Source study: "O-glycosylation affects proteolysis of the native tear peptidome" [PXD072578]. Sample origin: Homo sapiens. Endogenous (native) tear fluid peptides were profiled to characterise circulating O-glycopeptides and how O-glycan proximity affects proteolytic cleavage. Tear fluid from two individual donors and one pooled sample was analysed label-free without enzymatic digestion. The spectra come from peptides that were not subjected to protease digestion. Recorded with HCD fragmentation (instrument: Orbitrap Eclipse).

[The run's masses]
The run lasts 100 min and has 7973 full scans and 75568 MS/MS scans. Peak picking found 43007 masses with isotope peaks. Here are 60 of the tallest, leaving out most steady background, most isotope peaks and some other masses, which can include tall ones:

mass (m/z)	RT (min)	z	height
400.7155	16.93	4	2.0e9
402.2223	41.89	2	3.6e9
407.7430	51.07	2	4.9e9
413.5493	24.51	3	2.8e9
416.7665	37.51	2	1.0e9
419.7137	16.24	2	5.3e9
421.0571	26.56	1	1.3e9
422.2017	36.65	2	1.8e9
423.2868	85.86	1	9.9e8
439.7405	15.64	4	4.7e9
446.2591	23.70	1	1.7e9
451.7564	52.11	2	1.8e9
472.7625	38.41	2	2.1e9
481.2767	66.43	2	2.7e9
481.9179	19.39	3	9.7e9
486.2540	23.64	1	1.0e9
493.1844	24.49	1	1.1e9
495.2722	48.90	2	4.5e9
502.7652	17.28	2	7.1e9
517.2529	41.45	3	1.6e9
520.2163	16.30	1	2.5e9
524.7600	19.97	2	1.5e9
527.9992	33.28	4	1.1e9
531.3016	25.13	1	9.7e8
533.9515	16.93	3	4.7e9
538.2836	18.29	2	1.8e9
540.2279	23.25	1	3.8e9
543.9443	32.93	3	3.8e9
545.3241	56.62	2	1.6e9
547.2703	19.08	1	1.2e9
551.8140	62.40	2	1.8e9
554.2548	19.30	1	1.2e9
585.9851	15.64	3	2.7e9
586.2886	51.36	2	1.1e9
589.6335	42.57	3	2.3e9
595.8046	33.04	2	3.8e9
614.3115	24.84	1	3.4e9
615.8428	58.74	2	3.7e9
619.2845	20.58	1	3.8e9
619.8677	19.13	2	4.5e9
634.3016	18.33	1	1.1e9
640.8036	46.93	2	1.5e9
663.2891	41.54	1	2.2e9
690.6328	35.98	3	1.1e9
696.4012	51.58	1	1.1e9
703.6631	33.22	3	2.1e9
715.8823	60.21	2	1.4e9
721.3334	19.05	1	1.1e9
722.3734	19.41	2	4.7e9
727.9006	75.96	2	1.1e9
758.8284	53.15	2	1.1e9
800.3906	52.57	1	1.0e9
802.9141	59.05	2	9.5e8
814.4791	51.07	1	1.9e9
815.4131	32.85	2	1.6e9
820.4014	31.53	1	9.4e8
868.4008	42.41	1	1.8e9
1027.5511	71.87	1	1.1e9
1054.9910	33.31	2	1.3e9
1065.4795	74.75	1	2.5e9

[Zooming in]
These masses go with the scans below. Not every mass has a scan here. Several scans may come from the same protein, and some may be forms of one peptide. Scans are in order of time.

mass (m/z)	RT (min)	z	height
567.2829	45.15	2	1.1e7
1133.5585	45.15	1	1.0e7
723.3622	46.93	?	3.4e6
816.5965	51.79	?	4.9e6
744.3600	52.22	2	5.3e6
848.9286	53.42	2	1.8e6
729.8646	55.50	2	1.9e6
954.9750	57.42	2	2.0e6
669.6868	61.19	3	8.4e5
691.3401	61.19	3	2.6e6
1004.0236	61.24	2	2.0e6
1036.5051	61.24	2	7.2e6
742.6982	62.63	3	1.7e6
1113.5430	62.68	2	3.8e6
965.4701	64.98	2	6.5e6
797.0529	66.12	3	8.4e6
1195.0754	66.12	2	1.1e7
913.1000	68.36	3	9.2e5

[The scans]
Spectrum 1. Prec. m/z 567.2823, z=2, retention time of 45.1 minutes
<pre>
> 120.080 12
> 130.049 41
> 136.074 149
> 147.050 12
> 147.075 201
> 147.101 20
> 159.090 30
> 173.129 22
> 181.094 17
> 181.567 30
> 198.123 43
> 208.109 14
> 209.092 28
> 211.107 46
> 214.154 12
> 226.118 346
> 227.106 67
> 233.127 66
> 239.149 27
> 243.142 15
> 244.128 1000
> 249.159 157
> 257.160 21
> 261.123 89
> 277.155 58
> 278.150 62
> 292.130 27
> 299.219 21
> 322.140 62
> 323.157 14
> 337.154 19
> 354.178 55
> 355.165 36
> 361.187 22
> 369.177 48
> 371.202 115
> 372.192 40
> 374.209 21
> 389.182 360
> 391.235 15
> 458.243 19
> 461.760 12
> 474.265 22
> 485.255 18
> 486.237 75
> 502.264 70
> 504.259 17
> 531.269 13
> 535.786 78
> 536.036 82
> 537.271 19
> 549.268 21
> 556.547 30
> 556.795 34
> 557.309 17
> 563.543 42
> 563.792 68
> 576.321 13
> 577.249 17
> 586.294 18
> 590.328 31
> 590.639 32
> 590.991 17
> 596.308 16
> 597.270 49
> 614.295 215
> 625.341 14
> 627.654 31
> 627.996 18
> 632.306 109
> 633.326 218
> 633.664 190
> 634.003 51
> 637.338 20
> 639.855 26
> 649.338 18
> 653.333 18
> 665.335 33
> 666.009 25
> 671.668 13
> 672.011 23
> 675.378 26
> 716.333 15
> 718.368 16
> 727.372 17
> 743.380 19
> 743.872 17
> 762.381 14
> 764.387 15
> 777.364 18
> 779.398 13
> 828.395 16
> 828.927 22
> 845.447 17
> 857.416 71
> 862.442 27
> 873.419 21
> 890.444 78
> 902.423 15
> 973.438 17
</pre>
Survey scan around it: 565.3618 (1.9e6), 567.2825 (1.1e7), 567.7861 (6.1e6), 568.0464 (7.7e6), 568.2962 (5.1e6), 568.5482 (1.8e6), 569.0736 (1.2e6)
Fragment ions: 147.075 (y1), 244.128 (y2), 372.192 (y3), 632.306 (y5), 857.416 (y7), 277.155 (b2), 374.209 (b3), 502.264 (b4), 762.381 (b6), 890.444 (b7), 130.049 (y1-17), 226.118 (y2-18), 227.106 (y2-17), 354.178 (y3-18), 355.165 (y3-17), 873.419 (b7-17), 249.159 (a2), 862.442 (a7), 389.182 (internal YPQ), 486.237 (internal YPQP), 614.295 (internal PQPYQ), 136.074 (imm(Y))
Leading candidate: LYPQPYQPQ - 99%

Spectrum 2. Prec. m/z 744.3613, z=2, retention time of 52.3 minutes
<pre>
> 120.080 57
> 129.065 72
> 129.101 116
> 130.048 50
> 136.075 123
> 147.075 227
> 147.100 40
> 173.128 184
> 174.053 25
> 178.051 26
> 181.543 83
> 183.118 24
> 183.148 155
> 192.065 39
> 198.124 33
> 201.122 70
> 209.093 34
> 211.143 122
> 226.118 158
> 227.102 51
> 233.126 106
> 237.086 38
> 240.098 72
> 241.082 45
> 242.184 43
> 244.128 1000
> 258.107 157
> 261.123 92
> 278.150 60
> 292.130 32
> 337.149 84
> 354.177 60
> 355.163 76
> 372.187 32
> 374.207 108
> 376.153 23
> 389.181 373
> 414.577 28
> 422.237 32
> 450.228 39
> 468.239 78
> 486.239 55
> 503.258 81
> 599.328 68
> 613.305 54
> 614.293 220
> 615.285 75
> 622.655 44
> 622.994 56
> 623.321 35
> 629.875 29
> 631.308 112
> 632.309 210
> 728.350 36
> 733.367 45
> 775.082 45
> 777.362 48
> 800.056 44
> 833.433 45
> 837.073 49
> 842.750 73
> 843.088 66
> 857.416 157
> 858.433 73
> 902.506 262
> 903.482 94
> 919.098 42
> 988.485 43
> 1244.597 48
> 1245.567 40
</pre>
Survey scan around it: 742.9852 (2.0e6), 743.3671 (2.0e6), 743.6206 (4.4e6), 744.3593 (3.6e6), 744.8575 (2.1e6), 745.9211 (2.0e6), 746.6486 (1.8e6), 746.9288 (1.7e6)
Against scan 1, the neutral mass is about 354.16 Da heavier. Shared peaks include that scan's y1, y2, y3, y5 and y7. Moved by the same mass: scan 1's b2 to 631.308 (b5 here), b3 to 728.350 (b6 here), b7 to 1244.597 (b10 here).
Fragment ions: 147.075 (y1), 244.128 (y2), 372.187 (y3), 632.309 (y5), 857.416 (y7), 258.107 (b2), 355.163 (b3), 468.239 (b4), 631.308 (b5), 728.350 (b6), 1244.597 (b10), 129.065 (y1-18), 130.048 (y1-17), 226.118 (y2-18), 227.102 (y2-17), 354.177 (y3-18), 615.285 (y5-17), 240.098 (b2-18), 241.082 (b2-17), 337.149 (b3-18), 450.228 (b4-18), 613.305 (b5-18), 614.293 (b5-17), 183.148 (internal PL-28), 211.143 (internal PL), 233.126 (internal YP-28), 261.123 (internal YP), 292.130 (internal YQ), 374.207 (internal PLY), 389.181 (internal YPQ), 136.075 (imm(Y))
Leading candidate: EQPLYPQPYQPQ - 99%

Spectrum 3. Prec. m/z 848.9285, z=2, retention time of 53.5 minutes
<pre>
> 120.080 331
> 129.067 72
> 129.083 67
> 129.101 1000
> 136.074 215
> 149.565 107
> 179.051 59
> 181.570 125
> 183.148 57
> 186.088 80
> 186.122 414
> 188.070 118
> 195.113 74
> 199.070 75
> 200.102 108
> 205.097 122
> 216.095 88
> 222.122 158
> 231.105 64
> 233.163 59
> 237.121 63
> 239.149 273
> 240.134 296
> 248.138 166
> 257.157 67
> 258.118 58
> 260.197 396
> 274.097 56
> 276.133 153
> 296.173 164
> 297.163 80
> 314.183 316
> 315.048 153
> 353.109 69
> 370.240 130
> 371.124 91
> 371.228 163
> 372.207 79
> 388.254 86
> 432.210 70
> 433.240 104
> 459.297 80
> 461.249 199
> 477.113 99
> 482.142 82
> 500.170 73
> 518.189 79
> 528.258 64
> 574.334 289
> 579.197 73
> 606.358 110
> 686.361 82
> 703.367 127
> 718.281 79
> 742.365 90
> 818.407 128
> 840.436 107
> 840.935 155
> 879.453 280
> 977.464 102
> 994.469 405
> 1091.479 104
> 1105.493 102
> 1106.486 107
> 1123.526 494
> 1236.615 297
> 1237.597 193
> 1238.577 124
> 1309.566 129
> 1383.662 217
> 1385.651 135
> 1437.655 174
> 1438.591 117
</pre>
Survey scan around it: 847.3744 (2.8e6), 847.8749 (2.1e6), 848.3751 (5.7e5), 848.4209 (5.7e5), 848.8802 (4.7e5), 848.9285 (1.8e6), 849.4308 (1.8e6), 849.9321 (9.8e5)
Fragment ions: 994.469 (y8), 1236.615 (y10), 1383.662 (y11), 257.157 (b3), 314.183 (b4), 461.249 (b5), 703.367 (b7), 977.464 (y8-17), 239.149 (b3-18), 240.134 (b3-17), 296.173 (b4-18), 120.080 (imm(F))
Leading candidate: KAGGFEIQEESKQFV - 75%; alternatively KAGGFIEQEESKQFV - 10%
The order of two neighbouring residues is in doubt.

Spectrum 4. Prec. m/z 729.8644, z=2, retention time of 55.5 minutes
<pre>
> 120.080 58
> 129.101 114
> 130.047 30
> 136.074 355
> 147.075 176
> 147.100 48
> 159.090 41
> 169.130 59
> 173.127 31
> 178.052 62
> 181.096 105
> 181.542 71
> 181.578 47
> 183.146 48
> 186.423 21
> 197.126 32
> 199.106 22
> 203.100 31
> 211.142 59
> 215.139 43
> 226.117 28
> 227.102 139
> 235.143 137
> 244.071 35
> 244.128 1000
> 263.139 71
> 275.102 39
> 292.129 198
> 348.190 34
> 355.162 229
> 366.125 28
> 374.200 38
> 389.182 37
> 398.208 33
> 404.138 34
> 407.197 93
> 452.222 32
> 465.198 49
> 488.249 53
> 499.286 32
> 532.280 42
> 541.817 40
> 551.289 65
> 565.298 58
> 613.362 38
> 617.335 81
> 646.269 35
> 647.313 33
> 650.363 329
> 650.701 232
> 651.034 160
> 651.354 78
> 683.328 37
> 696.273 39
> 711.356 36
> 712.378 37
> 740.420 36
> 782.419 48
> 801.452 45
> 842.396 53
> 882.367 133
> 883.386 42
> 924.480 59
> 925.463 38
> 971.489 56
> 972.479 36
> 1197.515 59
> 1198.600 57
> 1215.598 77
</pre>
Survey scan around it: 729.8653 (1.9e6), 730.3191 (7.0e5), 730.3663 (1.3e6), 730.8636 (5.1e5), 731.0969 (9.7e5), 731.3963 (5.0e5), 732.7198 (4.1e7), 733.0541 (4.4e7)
Fragment ions: 147.075 (y1), 244.128 (y2), 407.197 (y3), 617.335 (y5), 971.489 (y8), 292.129 (b2), 389.182 (b3), 488.249 (b4), 842.396 (b7), 1215.598 (b10), 226.117 (y2-18), 227.102 (y2-17), 275.102 (b2-17), 1198.600 (b10-17), 197.126 (internal PV), 211.142 (internal PL), 355.162 (internal PEQ), 565.298 (internal PEQPL), 136.074 (imm(Y))
Leading candidate: YQPVPEQPLYPQ - 99%

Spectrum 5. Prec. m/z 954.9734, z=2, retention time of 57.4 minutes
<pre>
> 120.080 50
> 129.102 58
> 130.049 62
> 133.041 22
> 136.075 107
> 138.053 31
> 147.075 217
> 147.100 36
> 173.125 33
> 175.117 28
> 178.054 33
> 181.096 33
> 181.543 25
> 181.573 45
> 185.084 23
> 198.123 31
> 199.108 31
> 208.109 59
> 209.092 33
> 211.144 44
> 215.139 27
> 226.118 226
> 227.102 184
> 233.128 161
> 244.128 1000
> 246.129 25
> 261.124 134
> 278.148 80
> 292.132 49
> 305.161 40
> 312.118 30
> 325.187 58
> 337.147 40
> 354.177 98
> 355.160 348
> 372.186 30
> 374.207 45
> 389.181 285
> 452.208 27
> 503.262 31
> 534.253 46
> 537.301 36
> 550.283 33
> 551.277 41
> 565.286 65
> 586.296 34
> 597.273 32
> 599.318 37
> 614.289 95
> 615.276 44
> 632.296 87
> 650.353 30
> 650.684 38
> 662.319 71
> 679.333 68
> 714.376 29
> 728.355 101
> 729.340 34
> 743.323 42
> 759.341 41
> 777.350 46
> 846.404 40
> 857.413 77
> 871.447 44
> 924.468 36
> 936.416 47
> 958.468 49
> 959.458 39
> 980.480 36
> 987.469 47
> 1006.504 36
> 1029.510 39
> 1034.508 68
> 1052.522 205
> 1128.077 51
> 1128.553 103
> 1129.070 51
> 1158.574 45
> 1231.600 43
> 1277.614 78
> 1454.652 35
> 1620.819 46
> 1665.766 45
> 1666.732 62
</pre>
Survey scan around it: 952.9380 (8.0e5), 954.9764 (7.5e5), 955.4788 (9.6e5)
Relative to scan 2, the neutral mass is about 421.22 Da heavier. The peaks in common include that scan's y1, y2, y3, y5 and y7. Moved by the same mass: that scan's b2 to 679.333 (b6 here), b5 to 1052.522 (b9 here).
Fragment ions: 147.075 (y1), 244.128 (y2), 372.186 (y3), 632.296 (y5), 857.413 (y7), 226.118 (b2), 325.187 (b3), 551.277 (b5), 679.333 (b6), 1052.522 (b9), 130.049 (y1-17), 227.102 (y2-17), 354.177 (y3-18), 355.160 (y3-17), 615.276 (y5-17), 743.323 (y6-17), 208.109 (b2-18), 209.092 (b2-17), 534.253 (b5-17), 662.319 (b6-17), 871.447 (b8-18), 1034.508 (b9-18), 198.123 (a2), 211.144 (internal PL), 233.128 (internal YP-28), 261.124 (internal YP), 374.207 (internal PLY), 389.181 (internal YPQ), 452.208 (internal PEQP), 599.318 (internal PLYPQ), 614.289 (internal PQPYQ), 728.355 (internal PEQPLY), 136.075 (imm(Y))
Leading candidate: QPVPEQPLYPQPYQPQ - 99%

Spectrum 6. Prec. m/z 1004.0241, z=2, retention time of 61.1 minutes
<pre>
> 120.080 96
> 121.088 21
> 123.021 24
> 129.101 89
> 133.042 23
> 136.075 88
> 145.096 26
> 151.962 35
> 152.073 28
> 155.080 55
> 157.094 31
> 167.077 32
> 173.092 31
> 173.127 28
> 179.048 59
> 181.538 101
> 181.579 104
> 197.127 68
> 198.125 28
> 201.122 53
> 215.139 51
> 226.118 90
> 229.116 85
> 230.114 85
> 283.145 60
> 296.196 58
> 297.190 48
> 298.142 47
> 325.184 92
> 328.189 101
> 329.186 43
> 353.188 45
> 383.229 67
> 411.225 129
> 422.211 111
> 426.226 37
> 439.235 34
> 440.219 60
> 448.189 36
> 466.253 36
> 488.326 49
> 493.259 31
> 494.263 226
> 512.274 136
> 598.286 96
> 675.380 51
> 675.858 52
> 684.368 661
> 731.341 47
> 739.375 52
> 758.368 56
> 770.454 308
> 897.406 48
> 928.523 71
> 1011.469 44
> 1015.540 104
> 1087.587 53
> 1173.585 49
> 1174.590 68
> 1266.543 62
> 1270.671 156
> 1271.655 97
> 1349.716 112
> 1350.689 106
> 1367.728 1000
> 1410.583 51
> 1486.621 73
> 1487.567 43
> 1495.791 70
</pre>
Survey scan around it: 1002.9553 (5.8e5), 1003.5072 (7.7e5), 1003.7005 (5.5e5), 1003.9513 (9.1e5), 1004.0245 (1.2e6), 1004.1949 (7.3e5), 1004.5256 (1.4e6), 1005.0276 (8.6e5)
Fragment ions: 488.326 (y4), 770.454 (y7), 928.523 (y9), 1270.671 (y13), 1367.728 (y14), 684.368 (y14^2+), 1495.791 (y15), 298.142 (b3), 411.225 (b4), 512.274 (b5), 215.139 (y2-18), 1349.716 (y14-18), 1350.689 (y14-17), 675.858 (y14-17^2+), 494.263 (b5-18), 383.229 (a4), 173.127 (internal VT-28), 198.125 (internal QP-28), 201.122 (internal VT), 226.118 (internal QP), 230.114 (internal TQ), 440.219 (internal PPSAS)
Leading candidate: (-17.03)-QSVLTQPPSASGTPGQRVTI - 90%

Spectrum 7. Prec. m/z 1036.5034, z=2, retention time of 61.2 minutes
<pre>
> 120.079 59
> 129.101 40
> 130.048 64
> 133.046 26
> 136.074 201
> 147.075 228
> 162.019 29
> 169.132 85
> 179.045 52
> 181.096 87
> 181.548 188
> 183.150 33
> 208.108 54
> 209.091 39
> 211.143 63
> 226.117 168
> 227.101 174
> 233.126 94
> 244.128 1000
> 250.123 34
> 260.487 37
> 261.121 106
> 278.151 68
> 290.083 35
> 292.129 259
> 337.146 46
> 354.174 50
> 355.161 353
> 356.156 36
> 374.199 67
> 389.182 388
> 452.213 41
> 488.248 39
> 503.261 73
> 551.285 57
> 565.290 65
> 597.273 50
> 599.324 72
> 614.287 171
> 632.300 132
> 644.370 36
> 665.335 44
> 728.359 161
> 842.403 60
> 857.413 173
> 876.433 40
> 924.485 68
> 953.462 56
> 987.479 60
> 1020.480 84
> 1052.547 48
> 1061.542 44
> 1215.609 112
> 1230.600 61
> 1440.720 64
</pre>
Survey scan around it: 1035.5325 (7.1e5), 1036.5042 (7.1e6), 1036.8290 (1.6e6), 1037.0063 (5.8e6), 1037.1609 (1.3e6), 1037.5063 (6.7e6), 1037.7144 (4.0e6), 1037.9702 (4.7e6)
Relative to scan 5, the neutral mass is about 163.06 Da heavier. Recurring here: scan 5's y1, y2, y5 and y7. Shifted by that mass: that scan's b2 to 389.182 (b3 here), b3 to 488.248 (b4 here), b6 to 842.403 (b7 here), b9 to 1215.609 (b10 here).
Fragment ions: 147.075 (y1), 244.128 (y2), 632.300 (y5), 857.413 (y7), 1020.480 (y8), 1230.600 (y10), 292.129 (b2), 389.182 (b3), 488.248 (b4), 842.403 (b7), 1052.547 (b9), 1215.609 (b10), 1440.720 (b12), 130.048 (y1-17), 226.117 (y2-18), 227.101 (y2-17), 354.174 (y3-18), 355.161 (y3-17), 183.150 (internal PL-28), 211.143 (internal PL), 233.126 (internal YP-28), 261.121 (internal YP), 452.213 (internal PEQP), 551.285 (internal PVPEQ), 728.359 (internal PEQPLY), 136.074 (imm(Y))
Leading candidate: YQPVPEQPLYPQPYQPQ - 99%

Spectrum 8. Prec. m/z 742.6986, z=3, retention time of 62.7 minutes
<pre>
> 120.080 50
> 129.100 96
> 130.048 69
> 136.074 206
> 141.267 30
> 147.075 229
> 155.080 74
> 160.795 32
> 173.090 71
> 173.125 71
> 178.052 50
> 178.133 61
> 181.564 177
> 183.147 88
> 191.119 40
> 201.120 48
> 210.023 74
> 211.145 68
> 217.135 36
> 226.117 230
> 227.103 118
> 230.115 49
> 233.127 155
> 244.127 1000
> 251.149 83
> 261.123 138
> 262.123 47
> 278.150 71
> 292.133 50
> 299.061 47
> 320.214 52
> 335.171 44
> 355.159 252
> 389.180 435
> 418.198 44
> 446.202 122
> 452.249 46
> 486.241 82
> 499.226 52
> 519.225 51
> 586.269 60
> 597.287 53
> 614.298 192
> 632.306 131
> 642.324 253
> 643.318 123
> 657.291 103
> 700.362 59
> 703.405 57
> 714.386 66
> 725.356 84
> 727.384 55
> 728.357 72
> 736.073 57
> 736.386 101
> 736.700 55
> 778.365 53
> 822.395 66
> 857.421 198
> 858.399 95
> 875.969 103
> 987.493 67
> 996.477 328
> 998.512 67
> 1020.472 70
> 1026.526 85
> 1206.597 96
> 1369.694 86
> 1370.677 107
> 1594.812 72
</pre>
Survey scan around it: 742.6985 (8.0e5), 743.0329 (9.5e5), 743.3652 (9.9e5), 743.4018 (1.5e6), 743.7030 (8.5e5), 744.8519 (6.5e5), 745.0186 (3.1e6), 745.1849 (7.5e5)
Relative to scan 7, this peptide measures about 154.08 Da heavier. Recurring here: scan 7's y1, y2, y5, y7 and y8. Shifted by that mass: scan 7's b2 to 446.202 (b4 here), b4 to 642.324 (b6 here), b7 to 996.477 (b9 here), b10 to 1369.694 (b12 here), b12 to 1594.812 (b14 here).
Fragment ions: 147.075 (y1), 244.127 (y2), 632.306 (y5), 857.421 (y7), 1020.472 (y8), 155.080 (b2), 446.202 (b4), 642.324 (b6), 996.477 (b9), 1206.597 (b11), 1369.694 (b12), 1594.812 (b14), 130.048 (y1-17), 226.117 (y2-18), 227.103 (y2-17), 355.159 (y3-17), 736.700 (precursor-18^3+), 183.147 (internal PL-28), 211.145 (internal PL), 233.127 (internal PY-28), 261.123 (internal PY), 389.180 (internal PYQ), 728.357 (internal PEQPLY), 136.074 (imm(Y))
Leading candidate: GPYQPVPEQPLYPQPYQPQ - 99%

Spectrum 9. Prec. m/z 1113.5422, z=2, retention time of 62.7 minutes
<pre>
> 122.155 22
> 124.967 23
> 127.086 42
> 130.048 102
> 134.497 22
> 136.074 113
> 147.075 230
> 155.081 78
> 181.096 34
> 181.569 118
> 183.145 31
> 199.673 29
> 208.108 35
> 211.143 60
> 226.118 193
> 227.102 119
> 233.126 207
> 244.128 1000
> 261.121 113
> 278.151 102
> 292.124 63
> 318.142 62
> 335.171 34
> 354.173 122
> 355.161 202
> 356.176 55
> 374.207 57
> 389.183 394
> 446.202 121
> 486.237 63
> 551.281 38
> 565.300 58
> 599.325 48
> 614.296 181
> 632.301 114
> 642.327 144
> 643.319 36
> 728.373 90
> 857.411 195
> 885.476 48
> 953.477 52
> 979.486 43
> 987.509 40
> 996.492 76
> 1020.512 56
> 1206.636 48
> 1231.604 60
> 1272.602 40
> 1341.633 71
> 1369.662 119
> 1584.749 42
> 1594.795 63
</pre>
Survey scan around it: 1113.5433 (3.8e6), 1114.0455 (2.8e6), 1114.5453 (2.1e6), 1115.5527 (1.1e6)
The same neutral mass as scan 8, in a different charge state and at about the same time. Shared peaks include that scan's b4, b6, b9, b14, y1, y2, y5 and y7.
Fragment ions: 147.075 (y1), 244.128 (y2), 632.301 (y5), 857.411 (y7), 1584.749 (y13), 155.081 (b2), 318.142 (b3), 446.202 (b4), 642.327 (b6), 996.492 (b9), 1206.636 (b11), 1369.662 (b12), 1594.795 (b14), 130.048 (y1-17), 226.118 (y2-18), 227.102 (y2-17), 354.173 (y3-18), 355.161 (y3-17), 1341.633 (y11-17), 127.086 (a2), 211.143 (internal PL), 233.126 (internal PY-28), 261.121 (internal PY), 374.207 (internal PLY), 389.183 (internal PYQ), 551.281 (internal PVPEQ), 565.300 (internal PEQPL), 136.074 (imm(Y))
Leading candidate: GPYQPVPEQPLYPQPYQPQ - 99%

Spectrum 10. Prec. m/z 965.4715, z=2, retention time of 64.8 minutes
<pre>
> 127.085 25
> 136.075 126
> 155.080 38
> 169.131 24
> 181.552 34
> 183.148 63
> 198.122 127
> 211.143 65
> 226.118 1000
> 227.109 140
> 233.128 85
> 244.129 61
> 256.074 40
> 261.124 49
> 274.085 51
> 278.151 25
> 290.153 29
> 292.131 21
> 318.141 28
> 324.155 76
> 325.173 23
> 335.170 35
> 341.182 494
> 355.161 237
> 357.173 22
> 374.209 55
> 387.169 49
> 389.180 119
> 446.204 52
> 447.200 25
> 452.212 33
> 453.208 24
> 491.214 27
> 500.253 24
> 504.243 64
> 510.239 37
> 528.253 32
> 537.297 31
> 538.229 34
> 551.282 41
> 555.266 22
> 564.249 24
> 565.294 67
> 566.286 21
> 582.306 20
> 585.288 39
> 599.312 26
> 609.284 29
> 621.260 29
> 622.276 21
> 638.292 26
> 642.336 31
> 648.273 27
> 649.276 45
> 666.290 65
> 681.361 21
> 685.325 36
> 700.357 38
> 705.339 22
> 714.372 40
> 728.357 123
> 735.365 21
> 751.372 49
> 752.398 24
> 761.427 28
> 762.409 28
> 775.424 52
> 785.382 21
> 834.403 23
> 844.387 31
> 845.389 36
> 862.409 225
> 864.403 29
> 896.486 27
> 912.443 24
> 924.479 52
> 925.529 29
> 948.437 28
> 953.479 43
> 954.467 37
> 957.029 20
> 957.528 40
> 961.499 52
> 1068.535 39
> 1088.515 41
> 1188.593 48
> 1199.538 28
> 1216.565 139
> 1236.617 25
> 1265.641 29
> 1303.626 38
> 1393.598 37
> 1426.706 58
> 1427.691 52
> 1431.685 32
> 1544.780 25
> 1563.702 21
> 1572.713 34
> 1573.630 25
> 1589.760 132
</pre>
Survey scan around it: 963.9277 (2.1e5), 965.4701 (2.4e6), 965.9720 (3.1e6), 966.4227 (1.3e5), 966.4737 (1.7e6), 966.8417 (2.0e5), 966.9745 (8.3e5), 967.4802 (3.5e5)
Fragment ions: 244.129 (y2), 341.182 (y3), 504.243 (y4), 1068.535 (y9), 538.229 (b5), 666.290 (b6), 862.409 (b8), 1088.515 (b10), 1216.565 (b11), 1426.706 (b13), 1589.760 (b14), 226.118 (y2-18), 324.155 (y3-17), 953.479 (y8-18), 954.467 (y8-17), 648.273 (b6-18), 845.389 (b8-17), 1199.538 (b11-17), 638.292 (a6), 355.161 (internal PEQ), 374.209 (internal PLY), 389.180 (internal PYQ), 446.204 (internal GPYQ), 452.212 (internal PEQP), 551.282 (internal PVPEQ), 565.294 (internal PEQPL), 728.357 (internal PEQPLY), 136.075 (imm(Y))
Leading candidate: GYGPYQPVPEQPLYPQP - 99%

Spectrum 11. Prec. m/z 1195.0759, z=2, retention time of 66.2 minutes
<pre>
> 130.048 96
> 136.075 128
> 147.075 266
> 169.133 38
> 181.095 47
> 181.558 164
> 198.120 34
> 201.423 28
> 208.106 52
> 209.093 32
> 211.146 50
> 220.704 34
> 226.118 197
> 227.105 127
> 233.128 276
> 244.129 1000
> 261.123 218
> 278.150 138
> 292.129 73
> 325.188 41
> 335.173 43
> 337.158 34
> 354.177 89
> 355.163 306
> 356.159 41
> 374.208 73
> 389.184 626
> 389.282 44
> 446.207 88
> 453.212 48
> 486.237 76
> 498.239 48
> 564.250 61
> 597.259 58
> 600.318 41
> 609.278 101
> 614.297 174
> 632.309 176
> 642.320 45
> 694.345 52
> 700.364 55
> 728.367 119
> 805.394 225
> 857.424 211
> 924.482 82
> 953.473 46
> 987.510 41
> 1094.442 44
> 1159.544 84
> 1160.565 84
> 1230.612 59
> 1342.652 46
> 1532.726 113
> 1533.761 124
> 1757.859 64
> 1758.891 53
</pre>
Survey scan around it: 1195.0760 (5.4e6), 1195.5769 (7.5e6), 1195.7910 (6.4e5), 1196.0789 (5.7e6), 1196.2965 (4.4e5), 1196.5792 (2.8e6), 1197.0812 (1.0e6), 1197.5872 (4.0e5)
Relative to scan 8, the neutral mass is about 163.06 Da heavier. The peaks in common include scan 8's y1, y2, y5 and y7. Shifted by that mass: that scan's b4 to 609.278 (b5 here), b6 to 805.394 (b7 here), b9 to 1159.544 (b10 here), b12 to 1532.726 (b13 here), b14 to 1757.859 (b15 here).
Fragment ions: 147.075 (y1), 244.129 (y2), 632.309 (y5), 857.424 (y7), 1230.612 (y10), 609.278 (b5), 805.394 (b7), 1159.544 (b10), 1532.726 (b13), 1757.859 (b15), 130.048 (y1-17), 226.118 (y2-18), 227.105 (y2-17), 354.177 (y3-18), 355.163 (y3-17), 211.146 (internal PL), 233.128 (internal PY-28), 261.123 (internal PY), 292.129 (internal YQ), 325.188 (internal QPV), 374.208 (internal PLY), 389.184 (internal PYQ), 446.207 (internal GPYQ), 486.237 (internal PYQP), 614.297 (internal PQPYQ), 728.367 (internal PEQPLY), 136.075 (imm(Y))
Leading candidate: YGPYQPVPEQPLYPQPYQPQ - 90%

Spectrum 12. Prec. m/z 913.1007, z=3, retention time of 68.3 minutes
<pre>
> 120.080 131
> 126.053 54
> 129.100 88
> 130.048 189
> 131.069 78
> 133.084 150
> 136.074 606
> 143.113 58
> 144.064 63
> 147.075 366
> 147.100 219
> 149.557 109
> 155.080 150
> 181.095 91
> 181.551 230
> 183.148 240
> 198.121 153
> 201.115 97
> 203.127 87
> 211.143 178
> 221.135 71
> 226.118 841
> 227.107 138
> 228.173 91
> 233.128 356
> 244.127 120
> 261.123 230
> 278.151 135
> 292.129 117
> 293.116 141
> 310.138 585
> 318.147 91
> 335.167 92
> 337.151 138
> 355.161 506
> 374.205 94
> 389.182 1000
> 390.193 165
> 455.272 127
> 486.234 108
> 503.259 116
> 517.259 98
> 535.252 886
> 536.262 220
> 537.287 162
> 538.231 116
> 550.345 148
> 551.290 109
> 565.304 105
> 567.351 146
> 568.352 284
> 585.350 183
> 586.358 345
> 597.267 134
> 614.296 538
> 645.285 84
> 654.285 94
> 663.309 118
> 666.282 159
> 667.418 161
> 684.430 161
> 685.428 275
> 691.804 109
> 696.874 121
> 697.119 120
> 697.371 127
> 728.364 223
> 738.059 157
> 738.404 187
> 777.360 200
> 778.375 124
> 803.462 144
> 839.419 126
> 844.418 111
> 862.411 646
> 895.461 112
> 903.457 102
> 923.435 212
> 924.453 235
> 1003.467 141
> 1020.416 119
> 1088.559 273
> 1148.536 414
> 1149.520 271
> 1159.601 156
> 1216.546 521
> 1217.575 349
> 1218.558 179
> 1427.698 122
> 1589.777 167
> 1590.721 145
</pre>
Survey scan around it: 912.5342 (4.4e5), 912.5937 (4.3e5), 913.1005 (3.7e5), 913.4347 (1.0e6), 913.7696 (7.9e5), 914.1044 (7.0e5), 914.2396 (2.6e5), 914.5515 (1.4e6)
Relative to scan 10, the neutral mass is about 807.35 Da heavier. The peaks in common include that scan's b5, b6, b8, b11 and b14. Shifted by that mass: scan 10's y3 to 1148.536 (y9 here).
Fragment ions: 147.075 (y1), 310.138 (y2), 535.252 (y4), 663.309 (y5), 923.435 (y7), 1148.536 (y9), 538.231 (b5), 666.282 (b6), 862.411 (b8), 1216.546 (b11), 1589.777 (b14), 130.048 (y1-17), 292.129 (y2-18), 293.116 (y2-17), 318.147 (internal YGP), 337.151 (internal PEQ-18), 355.161 (internal PEQ), 374.205 (internal PLY), 389.182 (internal PYQ), 486.234 (internal PYQP), 614.296 (internal PQPYQ), 728.364 (internal PEQPLY), 777.360 (internal PYQPQY), 136.074 (imm(Y))
Leading candidate: GYGPYQPVPEQPLYPQPYQPQYQ - 90%

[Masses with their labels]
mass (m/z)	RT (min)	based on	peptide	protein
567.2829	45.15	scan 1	LYPQPYQPQ	STATH
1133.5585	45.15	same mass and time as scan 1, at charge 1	LYPQPYQPQ	STATH
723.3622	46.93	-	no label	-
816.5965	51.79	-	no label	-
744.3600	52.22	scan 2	EQPLYPQPYQPQ	STATH
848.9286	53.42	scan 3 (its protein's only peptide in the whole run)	KAGGFEIQEESKQFV (uncertain)	PARP9, if the peptide is right (rests on one peptide)
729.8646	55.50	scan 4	YQPVPEQPLYPQ	STATH
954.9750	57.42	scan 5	QPVPEQPLYPQPYQPQ	STATH
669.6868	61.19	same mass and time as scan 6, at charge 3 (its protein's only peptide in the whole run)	(-17.03)-QSVLTQPPSASGTPGQRVTI	IGLV1-44 (or a close relative) (rests on one peptide)
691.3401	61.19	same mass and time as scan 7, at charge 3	YQPVPEQPLYPQPYQPQ	STATH
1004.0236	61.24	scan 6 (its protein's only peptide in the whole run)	(-17.03)-QSVLTQPPSASGTPGQRVTI	IGLV1-44 (or a close relative) (rests on one peptide)
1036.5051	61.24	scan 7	YQPVPEQPLYPQPYQPQ	STATH
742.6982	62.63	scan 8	GPYQPVPEQPLYPQPYQPQ	STATH
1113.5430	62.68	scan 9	GPYQPVPEQPLYPQPYQPQ	STATH
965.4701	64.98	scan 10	GYGPYQPVPEQPLYPQP	STATH
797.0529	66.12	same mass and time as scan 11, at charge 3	YGPYQPVPEQPLYPQPYQPQ	STATH
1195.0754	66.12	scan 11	YGPYQPVPEQPLYPQPYQPQ	STATH
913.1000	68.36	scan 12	GYGPYQPVPEQPLYPQPYQPQYQ	STATH

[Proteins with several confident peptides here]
- Scans 1, 2, 4, 5, 7, 8, 9, 10, 11 and 12: 9 peptides of Statherin (STATH, P02808). These scans cover residues 36-58 of its 62 residues.